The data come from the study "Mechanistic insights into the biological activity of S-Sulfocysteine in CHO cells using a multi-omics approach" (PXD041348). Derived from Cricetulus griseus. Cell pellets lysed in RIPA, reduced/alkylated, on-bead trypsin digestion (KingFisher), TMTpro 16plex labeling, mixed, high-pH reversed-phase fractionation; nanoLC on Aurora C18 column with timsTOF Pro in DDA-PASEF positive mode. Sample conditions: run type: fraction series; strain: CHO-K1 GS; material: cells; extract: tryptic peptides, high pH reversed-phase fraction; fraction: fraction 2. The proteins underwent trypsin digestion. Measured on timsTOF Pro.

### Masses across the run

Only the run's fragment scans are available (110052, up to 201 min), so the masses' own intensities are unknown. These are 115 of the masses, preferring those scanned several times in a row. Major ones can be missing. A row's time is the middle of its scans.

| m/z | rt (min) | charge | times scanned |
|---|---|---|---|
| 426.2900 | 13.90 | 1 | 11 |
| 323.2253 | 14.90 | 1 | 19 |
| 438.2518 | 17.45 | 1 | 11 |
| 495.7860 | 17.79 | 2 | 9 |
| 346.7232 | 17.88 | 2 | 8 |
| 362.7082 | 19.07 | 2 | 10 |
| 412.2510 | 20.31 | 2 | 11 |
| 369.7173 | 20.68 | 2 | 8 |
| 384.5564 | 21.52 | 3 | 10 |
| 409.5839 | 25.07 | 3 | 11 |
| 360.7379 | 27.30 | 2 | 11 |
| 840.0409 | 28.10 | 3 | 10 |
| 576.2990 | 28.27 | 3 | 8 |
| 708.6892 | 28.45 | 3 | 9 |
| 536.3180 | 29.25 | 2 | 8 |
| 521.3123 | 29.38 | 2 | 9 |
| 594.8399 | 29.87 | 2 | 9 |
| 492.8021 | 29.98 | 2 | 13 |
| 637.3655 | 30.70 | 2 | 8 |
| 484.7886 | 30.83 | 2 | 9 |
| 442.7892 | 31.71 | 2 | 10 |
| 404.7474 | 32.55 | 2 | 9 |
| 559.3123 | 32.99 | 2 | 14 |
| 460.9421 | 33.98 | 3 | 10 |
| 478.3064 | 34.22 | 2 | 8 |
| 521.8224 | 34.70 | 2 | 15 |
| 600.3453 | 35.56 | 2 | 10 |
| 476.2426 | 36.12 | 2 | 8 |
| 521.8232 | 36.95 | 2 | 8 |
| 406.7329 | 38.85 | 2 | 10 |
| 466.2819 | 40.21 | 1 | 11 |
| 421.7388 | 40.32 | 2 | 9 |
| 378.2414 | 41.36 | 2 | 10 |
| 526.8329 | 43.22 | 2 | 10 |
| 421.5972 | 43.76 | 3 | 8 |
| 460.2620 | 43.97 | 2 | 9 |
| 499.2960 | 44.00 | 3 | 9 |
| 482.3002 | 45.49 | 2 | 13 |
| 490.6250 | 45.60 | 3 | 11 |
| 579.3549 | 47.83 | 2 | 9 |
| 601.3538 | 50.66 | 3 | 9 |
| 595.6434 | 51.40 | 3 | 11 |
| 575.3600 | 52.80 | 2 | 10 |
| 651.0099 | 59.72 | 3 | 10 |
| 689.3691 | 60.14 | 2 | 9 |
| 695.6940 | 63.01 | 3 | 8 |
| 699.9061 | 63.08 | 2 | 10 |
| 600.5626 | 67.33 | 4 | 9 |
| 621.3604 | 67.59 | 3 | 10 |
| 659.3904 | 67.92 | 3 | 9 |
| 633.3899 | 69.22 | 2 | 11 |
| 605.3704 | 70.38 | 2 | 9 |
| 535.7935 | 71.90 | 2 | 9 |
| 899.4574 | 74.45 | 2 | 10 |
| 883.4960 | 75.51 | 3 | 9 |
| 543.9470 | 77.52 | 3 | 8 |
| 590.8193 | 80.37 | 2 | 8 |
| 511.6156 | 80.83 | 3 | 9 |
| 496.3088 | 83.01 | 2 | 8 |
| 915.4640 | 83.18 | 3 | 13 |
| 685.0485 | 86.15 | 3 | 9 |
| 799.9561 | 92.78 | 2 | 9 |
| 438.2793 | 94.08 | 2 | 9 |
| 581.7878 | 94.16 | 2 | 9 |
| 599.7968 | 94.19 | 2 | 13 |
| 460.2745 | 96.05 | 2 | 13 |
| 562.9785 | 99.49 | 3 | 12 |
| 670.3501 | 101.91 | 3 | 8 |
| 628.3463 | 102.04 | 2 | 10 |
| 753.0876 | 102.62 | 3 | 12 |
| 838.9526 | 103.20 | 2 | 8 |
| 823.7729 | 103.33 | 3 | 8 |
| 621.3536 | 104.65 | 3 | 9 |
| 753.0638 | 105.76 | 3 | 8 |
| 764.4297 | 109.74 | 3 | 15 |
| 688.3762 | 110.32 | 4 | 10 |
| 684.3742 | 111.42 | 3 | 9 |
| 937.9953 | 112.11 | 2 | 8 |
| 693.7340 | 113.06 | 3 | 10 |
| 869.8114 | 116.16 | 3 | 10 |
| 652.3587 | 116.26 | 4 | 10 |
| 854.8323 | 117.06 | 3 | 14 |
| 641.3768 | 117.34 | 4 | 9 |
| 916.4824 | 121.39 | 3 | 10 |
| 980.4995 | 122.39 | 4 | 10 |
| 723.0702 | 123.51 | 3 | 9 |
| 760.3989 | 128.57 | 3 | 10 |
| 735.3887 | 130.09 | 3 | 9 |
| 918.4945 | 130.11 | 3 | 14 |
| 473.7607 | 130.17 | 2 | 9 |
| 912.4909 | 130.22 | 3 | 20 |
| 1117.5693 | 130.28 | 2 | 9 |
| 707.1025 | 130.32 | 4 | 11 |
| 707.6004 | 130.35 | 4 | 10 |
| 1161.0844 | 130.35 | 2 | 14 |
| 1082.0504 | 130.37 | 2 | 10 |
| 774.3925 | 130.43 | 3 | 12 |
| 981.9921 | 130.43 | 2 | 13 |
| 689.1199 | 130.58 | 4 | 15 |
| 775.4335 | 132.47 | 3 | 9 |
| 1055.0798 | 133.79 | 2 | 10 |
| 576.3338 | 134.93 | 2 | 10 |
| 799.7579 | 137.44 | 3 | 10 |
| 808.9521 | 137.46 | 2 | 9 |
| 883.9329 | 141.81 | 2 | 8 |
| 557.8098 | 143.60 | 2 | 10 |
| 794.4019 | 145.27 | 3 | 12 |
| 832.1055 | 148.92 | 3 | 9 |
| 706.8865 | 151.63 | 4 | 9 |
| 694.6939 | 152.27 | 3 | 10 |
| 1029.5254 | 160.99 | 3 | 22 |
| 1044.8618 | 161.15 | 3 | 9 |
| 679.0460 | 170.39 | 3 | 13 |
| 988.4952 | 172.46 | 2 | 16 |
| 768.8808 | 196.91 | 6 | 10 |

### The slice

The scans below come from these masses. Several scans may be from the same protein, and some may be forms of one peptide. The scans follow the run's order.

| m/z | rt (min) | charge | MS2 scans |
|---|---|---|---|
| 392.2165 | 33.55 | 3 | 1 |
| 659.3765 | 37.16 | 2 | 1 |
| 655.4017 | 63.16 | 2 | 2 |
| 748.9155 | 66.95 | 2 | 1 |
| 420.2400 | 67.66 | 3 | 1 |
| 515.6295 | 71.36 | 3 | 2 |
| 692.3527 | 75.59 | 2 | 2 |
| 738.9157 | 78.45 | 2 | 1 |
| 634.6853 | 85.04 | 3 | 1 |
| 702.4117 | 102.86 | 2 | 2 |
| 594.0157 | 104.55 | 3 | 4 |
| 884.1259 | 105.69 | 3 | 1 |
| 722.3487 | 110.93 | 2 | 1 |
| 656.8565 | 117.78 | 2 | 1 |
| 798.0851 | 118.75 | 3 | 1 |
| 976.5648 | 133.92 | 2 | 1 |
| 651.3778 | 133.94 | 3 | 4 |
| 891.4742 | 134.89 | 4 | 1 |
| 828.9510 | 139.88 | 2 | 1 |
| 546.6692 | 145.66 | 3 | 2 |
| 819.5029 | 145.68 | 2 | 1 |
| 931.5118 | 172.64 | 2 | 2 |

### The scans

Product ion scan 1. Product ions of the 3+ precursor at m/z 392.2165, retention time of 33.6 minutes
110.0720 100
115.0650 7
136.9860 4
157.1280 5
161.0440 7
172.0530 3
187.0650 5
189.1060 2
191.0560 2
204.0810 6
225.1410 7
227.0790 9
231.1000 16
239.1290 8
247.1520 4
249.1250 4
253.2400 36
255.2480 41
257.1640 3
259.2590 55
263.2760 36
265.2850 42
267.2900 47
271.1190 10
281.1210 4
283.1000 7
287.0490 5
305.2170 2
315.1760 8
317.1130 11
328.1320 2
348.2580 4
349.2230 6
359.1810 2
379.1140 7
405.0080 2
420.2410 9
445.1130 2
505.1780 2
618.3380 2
Possible sequences: {"[+304.2071]-DHC[+57.0215]ALVR": "80%", "something unlisted": "20%"}
Source protein: Conserved oligomeric Golgi complex subunit 3 (Cog3, A0A8C2MYT9), if the peptide is right
Ions assigned: imm. H (110.0720), y2-NH3 (257.1640), intact tag (305.2170), b1 (420.2410), y5 (618.3380)

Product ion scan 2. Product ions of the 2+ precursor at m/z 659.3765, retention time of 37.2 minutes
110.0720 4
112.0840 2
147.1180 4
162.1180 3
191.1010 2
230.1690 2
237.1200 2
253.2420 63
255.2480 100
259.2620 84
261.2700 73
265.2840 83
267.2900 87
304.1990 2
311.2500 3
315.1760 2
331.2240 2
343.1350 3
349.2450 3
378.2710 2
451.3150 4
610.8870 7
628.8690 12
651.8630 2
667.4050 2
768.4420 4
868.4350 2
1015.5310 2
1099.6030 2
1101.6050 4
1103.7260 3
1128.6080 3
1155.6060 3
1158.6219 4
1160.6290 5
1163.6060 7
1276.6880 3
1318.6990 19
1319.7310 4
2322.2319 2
Possible sequences: {"[+304.2071]-ASSTSEK[+304.2071]": "40%", "something unlisted": "60%"}
Source protein: Very large A-kinase anchor protein isoform X2 (Crybg3, A0A9J7FU47), if the peptide is right
Ions assigned: y1 (451.3150), y3 (667.4050), y4 (768.4420)

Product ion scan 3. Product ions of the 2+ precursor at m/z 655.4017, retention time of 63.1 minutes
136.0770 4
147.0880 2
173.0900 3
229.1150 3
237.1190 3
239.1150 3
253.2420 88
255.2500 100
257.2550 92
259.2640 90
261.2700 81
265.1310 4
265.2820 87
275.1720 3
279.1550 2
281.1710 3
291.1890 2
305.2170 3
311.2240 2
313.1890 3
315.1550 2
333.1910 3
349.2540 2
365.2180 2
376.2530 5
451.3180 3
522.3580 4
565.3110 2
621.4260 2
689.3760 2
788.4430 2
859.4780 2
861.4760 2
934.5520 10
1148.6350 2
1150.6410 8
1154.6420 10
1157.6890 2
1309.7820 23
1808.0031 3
Possible sequences: {"[+304.2071]-APSEVAK[+304.2071]": "90%"}
Source protein: LOW QUALITY PROTEIN: splicing factor, arginine/serine-rich 19 isoform X2 (Scaf1, A0A9J7JUE0)
Ions assigned: b1 (376.2530), y1 (451.3180), y2 (522.3580), y3 (621.4260), b4 (689.3760), b5 (788.4430), b6 (859.4780), y6 (934.5520)

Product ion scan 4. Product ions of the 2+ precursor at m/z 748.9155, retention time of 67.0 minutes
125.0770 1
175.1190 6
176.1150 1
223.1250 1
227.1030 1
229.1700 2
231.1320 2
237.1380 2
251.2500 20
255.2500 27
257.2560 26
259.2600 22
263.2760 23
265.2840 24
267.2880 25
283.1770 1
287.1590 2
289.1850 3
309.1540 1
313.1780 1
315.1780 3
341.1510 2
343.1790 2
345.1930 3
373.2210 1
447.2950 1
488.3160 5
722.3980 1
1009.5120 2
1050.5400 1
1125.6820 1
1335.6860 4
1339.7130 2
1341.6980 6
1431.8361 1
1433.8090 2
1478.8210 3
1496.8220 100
Possible sequences: {"[+304.2071]-AASSTATDVITR": "90%"}
Source protein: CD109 antigen (H671_4g11682, A0A061I994)
Ions assigned: y1 (175.1190), y4 (488.3160), b5 (722.3980), b8 (1009.5120), y10 (1050.5400), p (1496.8220)

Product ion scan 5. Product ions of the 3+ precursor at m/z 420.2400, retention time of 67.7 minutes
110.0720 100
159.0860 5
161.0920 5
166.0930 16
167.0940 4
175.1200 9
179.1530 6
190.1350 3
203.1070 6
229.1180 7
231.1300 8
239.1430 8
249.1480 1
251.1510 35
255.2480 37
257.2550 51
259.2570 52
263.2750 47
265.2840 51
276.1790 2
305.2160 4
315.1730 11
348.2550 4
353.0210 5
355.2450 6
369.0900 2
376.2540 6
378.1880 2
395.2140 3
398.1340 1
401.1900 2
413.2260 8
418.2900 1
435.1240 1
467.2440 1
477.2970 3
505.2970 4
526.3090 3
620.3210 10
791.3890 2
Possible sequences: {"[+304.2071]-AEDLLHTR": "98%"}
Source protein: Very large A-kinase anchor protein isoform X2 (Crybg3, A0A9J7FU47)
Ions assigned: imm. H (110.0720), y1 (175.1200), intact tag (305.2160), a1 (348.2550), b1 (376.2540), y3-H2O (395.2140), y3 (413.2260), a2 (477.2970), b2 (505.2970), y4 (526.3090), b3 (620.3210)

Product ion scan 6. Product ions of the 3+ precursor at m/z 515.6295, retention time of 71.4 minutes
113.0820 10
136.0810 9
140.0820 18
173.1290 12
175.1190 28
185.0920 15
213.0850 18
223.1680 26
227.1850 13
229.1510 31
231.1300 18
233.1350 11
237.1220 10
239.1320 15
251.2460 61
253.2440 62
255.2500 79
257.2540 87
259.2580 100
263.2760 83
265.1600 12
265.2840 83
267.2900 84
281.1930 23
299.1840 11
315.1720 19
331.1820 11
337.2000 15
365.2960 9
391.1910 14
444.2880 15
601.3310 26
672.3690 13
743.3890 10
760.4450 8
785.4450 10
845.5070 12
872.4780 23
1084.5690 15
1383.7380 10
Possible sequences: {"[+304.2071]-RPDSLAPLTDR": "90%"}
Source protein: Conserved oligomeric Golgi complex subunit 3 (Cog3, A0A8C2MYT9)
Ions assigned: y1 (175.1190), b3++ (337.2000), y3 (391.1910), y5 (601.3310), y6 (672.3690), b4-NH3 (743.3890), y7 (785.4450), y8 (872.4780), y10 (1084.5690)

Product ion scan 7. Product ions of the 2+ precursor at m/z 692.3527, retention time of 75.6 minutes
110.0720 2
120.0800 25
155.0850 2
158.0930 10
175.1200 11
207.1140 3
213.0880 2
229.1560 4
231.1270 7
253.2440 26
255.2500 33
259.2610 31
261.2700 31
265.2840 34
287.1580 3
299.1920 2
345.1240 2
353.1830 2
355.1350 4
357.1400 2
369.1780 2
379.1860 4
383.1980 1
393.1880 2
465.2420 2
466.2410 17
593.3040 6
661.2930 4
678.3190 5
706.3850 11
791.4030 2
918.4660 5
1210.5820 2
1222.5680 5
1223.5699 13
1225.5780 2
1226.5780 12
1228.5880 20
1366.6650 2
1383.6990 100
Possible sequences: {"[+304.2071]-C[+57.0215]QLPDGSFR": "99%"}
Source protein: U5 small nuclear ribonucleoprotein 200 kDa helicase (Snrnp200, A0A8C2MWE0)
Ions assigned: imm. F (120.0800), y1-NH3 (158.0930), y1 (175.1200), internal PDGS (357.1400), b1 (465.2420), y4 (466.2410), b2 (593.3040), y6-NH3 (661.2930), y6 (678.3190), b3 (706.3850), y7 (791.4030), b5 (918.4660), p (1383.6990)

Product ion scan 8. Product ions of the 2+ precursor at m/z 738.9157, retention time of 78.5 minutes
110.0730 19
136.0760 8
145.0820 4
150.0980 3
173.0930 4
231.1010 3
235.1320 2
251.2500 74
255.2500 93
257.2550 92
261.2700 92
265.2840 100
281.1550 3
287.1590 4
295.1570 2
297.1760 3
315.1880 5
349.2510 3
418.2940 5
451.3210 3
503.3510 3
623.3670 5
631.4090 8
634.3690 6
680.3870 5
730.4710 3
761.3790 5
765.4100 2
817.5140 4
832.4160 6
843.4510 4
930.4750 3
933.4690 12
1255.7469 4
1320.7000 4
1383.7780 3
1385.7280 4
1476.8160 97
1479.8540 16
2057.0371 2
Possible sequences: {"[+304.2071]-ITDYGGDK[+304.2071]": "90%"}
Source protein: U5 small nuclear ribonucleoprotein 200 kDa helicase (Snrnp200, A0A8C2MWE0)
Ions assigned: imm. Y (136.0760), b1 (418.2940), y1 (451.3210), y3 (623.3670), b3 (634.3690), y4 (680.3870), y5 (843.4510), p (1476.8160)
Apparently also in the isolation window: [+304.2071]-VVQVSAGDSHTAALTEDGR [z=3] - b2 (503.3510), b3 (631.4090), b4 (730.4710), y7 (761.3790), y8 (832.4160), b11 (1385.7280)

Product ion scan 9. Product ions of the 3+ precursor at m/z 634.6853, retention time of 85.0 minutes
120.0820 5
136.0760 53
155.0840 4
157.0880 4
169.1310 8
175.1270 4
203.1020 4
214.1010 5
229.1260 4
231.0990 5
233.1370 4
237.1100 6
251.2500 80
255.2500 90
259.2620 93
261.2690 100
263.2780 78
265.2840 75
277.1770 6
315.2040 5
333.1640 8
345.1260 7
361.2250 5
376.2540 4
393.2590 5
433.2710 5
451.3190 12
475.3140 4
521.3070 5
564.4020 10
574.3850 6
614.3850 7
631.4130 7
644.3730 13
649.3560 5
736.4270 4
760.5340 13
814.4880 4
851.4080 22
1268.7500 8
Possible sequences: {"[+304.2071]-SQESDYQPVIK[+304.2071]": "90%"}
Source protein: Intraflagellar transport 74 (Ift74, A0A8C2MPB1)
Ions assigned: imm. Y (136.0760), y1 (451.3190), y2 (564.4020), b3 (649.3560), y4 (760.5340), b5 (851.4080)

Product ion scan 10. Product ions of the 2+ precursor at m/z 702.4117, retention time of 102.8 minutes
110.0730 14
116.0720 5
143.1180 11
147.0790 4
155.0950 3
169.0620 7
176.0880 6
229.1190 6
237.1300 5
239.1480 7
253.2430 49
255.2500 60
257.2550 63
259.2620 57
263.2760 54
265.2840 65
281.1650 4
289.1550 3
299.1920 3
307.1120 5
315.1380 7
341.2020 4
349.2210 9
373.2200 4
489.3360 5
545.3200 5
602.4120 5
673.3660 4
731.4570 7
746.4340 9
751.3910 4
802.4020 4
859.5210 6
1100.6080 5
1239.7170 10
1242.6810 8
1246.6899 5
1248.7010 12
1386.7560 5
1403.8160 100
Possible sequences: {"[+304.2071]-ALIEQIEQR": "90%"}
Source protein: Conserved oligomeric Golgi complex subunit 3 (Cog3, A0A8C2MYT9)
Ions assigned: b2 (489.3360), b3 (602.4120), y5 (673.3660), b4 (731.4570), y6 (802.4020), b5 (859.5210), p (1403.8160)

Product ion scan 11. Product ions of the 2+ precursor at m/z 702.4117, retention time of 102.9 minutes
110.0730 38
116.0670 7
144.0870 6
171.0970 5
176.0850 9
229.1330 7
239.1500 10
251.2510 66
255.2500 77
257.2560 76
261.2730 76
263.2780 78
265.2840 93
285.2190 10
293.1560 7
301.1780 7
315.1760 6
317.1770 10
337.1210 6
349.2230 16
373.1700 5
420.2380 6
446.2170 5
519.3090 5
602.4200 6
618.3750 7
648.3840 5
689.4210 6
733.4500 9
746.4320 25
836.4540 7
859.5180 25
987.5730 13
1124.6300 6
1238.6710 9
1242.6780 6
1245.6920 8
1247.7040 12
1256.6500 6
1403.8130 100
Possible sequences: {"[+304.2071]-ALIEQIEQR": "90%"}
Source protein: Conserved oligomeric Golgi complex subunit 3 (Cog3, A0A8C2MYT9)
Ions assigned: b3 (602.4200), b5 (859.5180), p (1403.8130)

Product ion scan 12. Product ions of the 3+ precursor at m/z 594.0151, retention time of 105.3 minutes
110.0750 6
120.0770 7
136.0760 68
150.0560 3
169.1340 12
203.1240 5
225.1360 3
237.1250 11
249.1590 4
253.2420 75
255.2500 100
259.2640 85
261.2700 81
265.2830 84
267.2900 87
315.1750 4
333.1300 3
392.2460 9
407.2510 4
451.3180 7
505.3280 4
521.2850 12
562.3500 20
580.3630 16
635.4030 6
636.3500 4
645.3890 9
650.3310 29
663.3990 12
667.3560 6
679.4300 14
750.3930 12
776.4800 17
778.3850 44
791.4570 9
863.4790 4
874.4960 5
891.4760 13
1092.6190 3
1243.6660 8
Possible sequences: {"[+304.2071]-SEEQLLPVEK[+304.2071]": "99%"}
Source protein: U5 small nuclear ribonucleoprotein 200 kDa helicase (Snrnp200, A0A8C2MWE0)
Ions assigned: b1 (392.2460), y1 (451.3180), b2 (521.2850), y2-H2O (562.3500), y2 (580.3630), b3 (650.3310), y3 (679.4300), a4 (750.3930), y4 (776.4800), b4 (778.3850), a5 (863.4790), b5 (891.4760)

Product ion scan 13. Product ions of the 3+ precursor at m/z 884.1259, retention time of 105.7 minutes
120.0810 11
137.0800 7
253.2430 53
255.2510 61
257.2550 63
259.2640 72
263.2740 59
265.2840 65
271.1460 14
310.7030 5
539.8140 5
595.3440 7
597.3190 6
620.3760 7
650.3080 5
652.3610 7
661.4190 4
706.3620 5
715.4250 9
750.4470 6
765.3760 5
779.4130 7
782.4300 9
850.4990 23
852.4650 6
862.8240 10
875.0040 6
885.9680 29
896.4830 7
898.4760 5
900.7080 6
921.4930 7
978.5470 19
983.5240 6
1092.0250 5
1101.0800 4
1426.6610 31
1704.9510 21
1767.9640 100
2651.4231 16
Possible sequences: {"[+304.2071]-NTVYNSDDNVFVGAPTGSGK[+304.2071]": "75%", "something unlisted": "25%"}
Source protein: U5 small nuclear ribonucleoprotein 200 kDa helicase (Snrnp200, A0A8C2MWE0), if the peptide is right
Ions assigned: imm. F (120.0810), b4 (782.4300), y6 (850.4990), b5 (896.4830), y8 (978.5470), b6 (983.5240), b10 (1426.6610)

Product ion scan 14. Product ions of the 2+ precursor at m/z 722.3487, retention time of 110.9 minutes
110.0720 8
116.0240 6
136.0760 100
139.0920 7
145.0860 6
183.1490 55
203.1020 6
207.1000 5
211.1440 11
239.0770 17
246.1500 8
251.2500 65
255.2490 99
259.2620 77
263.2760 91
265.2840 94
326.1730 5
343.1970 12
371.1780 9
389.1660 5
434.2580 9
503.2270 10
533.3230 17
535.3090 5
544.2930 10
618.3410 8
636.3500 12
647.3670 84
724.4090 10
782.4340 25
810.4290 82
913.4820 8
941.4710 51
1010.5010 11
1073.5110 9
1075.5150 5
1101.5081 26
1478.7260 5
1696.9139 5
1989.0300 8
Possible sequences: unidentified

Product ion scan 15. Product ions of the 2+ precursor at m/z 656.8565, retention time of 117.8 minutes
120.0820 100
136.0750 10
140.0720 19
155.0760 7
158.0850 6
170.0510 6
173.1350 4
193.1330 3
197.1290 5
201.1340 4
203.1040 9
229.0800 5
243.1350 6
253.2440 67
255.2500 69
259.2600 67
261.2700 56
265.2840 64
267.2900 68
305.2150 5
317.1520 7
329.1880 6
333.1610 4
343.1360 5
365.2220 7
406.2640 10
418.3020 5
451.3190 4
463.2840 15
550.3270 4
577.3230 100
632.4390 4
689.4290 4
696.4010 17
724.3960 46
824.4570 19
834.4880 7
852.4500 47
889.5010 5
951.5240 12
Possible sequences: {"[+304.2071]-TGNFQVTEL": "98%"}
Source protein: U5 small nuclear ribonucleoprotein 200 kDa helicase (Snrnp200, A0A8C2MWE0)
Ions assigned: imm. F (120.0820), y2-H2O (243.1350), intact tag (305.2150), b1 (406.2640), b2 (463.2840), b3 (577.3230), a4 (696.4010), b4 (724.3960), a5 (824.4570), b5 (852.4500), b6 (951.5240)

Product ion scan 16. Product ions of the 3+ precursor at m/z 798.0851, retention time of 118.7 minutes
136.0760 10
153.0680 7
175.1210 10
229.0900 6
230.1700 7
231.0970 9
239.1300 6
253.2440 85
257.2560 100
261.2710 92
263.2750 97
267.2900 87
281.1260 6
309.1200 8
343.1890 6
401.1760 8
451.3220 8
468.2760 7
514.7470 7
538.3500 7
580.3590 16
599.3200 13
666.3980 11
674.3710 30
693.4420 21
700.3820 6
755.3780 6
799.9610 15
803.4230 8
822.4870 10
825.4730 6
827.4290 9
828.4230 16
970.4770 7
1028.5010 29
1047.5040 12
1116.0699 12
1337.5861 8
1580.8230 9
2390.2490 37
Possible sequences: {"[+304.2071]-YMTQMSVPEQAELEK[+304.2071]": "99%"}
Source protein: Pericentriolar material 1 protein isoform X1 (Pcm1, A0A9J7F475)
Ions assigned: imm. Y (136.0760), y1 (451.3220), b1 (468.2760), y2 (580.3590), b2 (599.3200), y3 (693.4420), y4 (822.4870), b4 (828.4230), b6-H2O (1028.5010)

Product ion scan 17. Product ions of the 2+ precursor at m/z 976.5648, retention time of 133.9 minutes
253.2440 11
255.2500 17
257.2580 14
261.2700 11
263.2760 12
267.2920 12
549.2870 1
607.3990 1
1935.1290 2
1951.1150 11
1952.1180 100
Possible sequences: {"[+304.2071]-DEPTGEVLSLVGK[+304.2071]": "60%", "something unlisted": "40%"}
Source protein: U5 small nuclear ribonucleoprotein 200 kDa helicase (Snrnp200, A0A8C2MWE0), if the peptide is right
Ions assigned: b2 (549.2870), y3 (607.3990), p (1952.1180)

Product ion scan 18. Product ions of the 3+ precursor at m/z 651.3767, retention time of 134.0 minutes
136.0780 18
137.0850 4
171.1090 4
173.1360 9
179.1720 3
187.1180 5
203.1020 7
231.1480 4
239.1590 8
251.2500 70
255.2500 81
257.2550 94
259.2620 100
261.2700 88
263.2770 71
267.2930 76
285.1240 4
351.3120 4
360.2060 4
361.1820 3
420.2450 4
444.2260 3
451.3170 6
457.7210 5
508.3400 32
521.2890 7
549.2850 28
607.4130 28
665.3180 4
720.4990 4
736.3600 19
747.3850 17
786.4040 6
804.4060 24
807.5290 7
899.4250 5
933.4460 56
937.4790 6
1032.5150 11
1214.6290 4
Possible sequences: {"[+304.2071]-DEPTGEVLSLVGK[+304.2071]": "99%"}
Source protein: U5 small nuclear ribonucleoprotein 200 kDa helicase (Snrnp200, A0A8C2MWE0)
Ions assigned: b1 (420.2450), y1 (451.3170), y2 (508.3400), a2 (521.2890), b2 (549.2850), y3 (607.4130), y4 (720.4990), b4 (747.3850), b5-H2O (786.4040), b5 (804.4060), y5 (807.5290), b6 (933.4460), b7 (1032.5150), b9-H2O (1214.6290)

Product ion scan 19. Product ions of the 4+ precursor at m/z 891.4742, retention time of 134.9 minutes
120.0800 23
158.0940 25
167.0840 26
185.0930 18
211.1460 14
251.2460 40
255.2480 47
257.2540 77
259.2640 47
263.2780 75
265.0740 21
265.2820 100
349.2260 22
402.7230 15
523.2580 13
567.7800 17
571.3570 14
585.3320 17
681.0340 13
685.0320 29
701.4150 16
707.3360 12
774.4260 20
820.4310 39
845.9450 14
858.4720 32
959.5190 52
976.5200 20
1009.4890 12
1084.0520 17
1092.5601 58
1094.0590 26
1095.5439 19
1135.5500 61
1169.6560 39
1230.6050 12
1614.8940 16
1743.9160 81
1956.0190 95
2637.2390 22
Possible sequences: {"[+304.2071]-DSLTTADSSK[+304.2071]EPDPMPLPLTASETVVPR": "90%"}
Source protein: Pericentriolar material 1 protein isoform X1 (Pcm1, A0A9J7F475)
Ions assigned: y1-NH3 (158.0940), y5 (571.3570), y11++ (585.3320), y8 (858.4720), y9 (959.5190), b15-NH3++ (1084.0520), b15++ (1092.5601), b8 (1095.5439), y11 (1169.6560), b10 (1614.8940), b11 (1743.9160), b13 (1956.0190)

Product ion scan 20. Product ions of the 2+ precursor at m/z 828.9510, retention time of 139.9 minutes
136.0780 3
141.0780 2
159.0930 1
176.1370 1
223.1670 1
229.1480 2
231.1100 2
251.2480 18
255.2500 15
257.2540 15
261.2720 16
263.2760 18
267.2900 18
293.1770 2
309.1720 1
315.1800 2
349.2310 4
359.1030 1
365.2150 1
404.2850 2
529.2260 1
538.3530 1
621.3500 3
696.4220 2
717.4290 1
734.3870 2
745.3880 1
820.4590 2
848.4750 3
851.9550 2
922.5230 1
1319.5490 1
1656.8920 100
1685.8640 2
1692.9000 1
Possible sequences: {"[+304.2071]-VTDDLVC[+57.0215]LVYR": "90%"}
Source protein: Signal recognition particle 9 kDa protein (Srp9, A0A8C2LNB1)
Ions assigned: imm. Y (136.0780), b1 (404.2850), b5 (848.4750), y7 (922.5230), p (1656.8920)

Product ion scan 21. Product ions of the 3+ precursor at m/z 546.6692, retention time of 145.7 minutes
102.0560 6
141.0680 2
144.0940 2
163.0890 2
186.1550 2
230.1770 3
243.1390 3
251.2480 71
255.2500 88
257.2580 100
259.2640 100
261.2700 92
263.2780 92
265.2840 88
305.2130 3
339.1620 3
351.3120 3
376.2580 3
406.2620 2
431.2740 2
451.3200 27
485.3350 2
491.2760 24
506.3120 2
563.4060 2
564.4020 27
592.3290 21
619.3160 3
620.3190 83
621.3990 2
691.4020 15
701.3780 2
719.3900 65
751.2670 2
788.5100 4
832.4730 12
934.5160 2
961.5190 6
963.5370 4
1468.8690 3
Possible sequences: {"[+304.2071]-ADEVLEILK[+304.2071]": "99%"}
Source protein: U5 small nuclear ribonucleoprotein 200 kDa helicase (Snrnp200, A0A8C2MWE0)
Ions assigned: imm. E (102.0560), intact tag (305.2130), b1 (376.2580), y1 (451.3200), b2 (491.2760), y2 (564.4020), a3 (592.3290), b3 (620.3190), b4-H2O (701.3780), b4 (719.3900), y4-H2O (788.5100), b5 (832.4730), b6 (961.5190)

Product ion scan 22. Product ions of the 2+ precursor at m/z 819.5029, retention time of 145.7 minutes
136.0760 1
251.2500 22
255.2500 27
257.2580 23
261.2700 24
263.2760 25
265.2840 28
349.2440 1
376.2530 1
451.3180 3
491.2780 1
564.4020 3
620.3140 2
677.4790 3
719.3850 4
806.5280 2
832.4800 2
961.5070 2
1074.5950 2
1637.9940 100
The same neutral mass as scan 21, at another charge and at about the same time. Shared peaks include scan 21's b1, b2, b3, b4, b5, b6, y1 and y2.
Possible sequences: {"[+304.2071]-ADEVLEILK[+304.2071]": "90%"}
Source protein: U5 small nuclear ribonucleoprotein 200 kDa helicase (Snrnp200, A0A8C2MWE0)
Ions assigned: b1 (376.2530), y1 (451.3180), b2 (491.2780), y2 (564.4020), b3 (620.3140), y3 (677.4790), b4 (719.3850), y4 (806.5280), b5 (832.4800), b6 (961.5070), b7 (1074.5950), p (1637.9940)

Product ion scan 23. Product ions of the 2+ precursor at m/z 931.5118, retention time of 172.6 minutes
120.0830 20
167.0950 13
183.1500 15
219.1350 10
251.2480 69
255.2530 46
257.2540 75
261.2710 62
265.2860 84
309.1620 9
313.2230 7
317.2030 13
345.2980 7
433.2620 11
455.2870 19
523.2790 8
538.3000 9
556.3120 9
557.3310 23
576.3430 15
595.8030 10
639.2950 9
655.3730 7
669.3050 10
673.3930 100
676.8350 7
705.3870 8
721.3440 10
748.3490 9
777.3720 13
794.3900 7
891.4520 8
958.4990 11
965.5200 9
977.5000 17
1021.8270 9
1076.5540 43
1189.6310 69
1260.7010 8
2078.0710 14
Possible sequences: {"[+304.2071]-NNEDISVIPPLFTV": "85%", "something unlisted": "15%"}
Source protein: Translocon-associated protein subunit delta (I79_013967, G3HSW8)
Ions assigned: imm. F (120.0830), y2 (219.1350), internal PPLFT (556.3120), y5 (576.3430), y6-H2O (655.3730), y6 (673.3930), b4 (777.3720), b6 (977.5000), b7 (1076.5540), b8 (1189.6310)

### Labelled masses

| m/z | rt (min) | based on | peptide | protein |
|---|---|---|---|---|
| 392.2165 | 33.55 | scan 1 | [+304.2071]-DHC[+57.0215]ALVR (uncertain) | Cog3, if the peptide is right |
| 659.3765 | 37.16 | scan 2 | [+304.2071]-ASSTSEK[+304.2071] (only a guess) | Crybg3, if the peptide is right |
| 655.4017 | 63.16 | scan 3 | [+304.2071]-APSEVAK[+304.2071] | Scaf1 |
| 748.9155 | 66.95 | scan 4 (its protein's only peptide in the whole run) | [+304.2071]-AASSTATDVITR | CD109 antigen (A0A061I994) (rests on one peptide) |
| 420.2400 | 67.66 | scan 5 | [+304.2071]-AEDLLHTR | Crybg3 |
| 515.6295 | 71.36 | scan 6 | [+304.2071]-RPDSLAPLTDR | Cog3 |
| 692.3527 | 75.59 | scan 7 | [+304.2071]-C[+57.0215]QLPDGSFR | Snrnp200 |
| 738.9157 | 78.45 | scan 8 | [+304.2071]-ITDYGGDK[+304.2071] | Snrnp200 |
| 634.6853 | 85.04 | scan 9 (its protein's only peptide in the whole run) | [+304.2071]-SQESDYQPVIK[+304.2071] | Ift74 (rests on one peptide) |
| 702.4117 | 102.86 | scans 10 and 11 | [+304.2071]-ALIEQIEQR | Cog3 |
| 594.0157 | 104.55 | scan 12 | [+304.2071]-SEEQLLPVEK[+304.2071] | Snrnp200 |
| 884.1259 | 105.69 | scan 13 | [+304.2071]-NTVYNSDDNVFVGAPTGSGK[+304.2071] (uncertain) | Snrnp200, if the peptide is right |
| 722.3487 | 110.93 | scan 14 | unlabelled | - |
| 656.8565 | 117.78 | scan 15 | [+304.2071]-TGNFQVTEL | Snrnp200 |
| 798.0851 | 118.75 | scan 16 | [+304.2071]-YMTQMSVPEQAELEK[+304.2071] | Pcm1 |
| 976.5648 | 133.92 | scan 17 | [+304.2071]-DEPTGEVLSLVGK[+304.2071] (uncertain) | Snrnp200, if the peptide is right |
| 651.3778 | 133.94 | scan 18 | [+304.2071]-DEPTGEVLSLVGK[+304.2071] | Snrnp200 |
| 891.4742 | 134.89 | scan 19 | [+304.2071]-DSLTTADSSK[+304.2071]EPDPMPLPLTASETVVPR | Pcm1 |
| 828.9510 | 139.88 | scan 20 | [+304.2071]-VTDDLVC[+57.0215]LVYR | Srp9 |
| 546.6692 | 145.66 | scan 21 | [+304.2071]-ADEVLEILK[+304.2071] | Snrnp200 |
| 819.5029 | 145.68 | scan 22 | [+304.2071]-ADEVLEILK[+304.2071] | Snrnp200 |
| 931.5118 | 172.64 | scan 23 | [+304.2071]-NNEDISVIPPLFTV | Translocon-associated protein subunit delta (G3HSW8) |

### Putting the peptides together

- Scans 6, 10 and 11: 2 peptides of Conserved oligomeric Golgi complex subunit 3 (Cog3, A0A8C2MYT9). These scans cover residues 28-38 and 309-317 of its 828 residues. Scan 1 may belong here too.
- Scans 7, 8, 12, 15, 18, 21 and 22: 6 peptides of U5 small nuclear ribonucleoprotein 200 kDa helicase (Snrnp200, A0A8C2MWE0). These scans cover residues 34-46, 179-186, 286-294, 428-436, 457-466 and 976-984 of its 2136 residues. Scans 13 and 17 may belong here too.
- Scans 16 and 19: 2 peptides of Pericentriolar material 1 protein isoform X1 (Pcm1, A0A9J7F475). These scans cover residues 88-102 and 2028-2055 of its 2162 residues.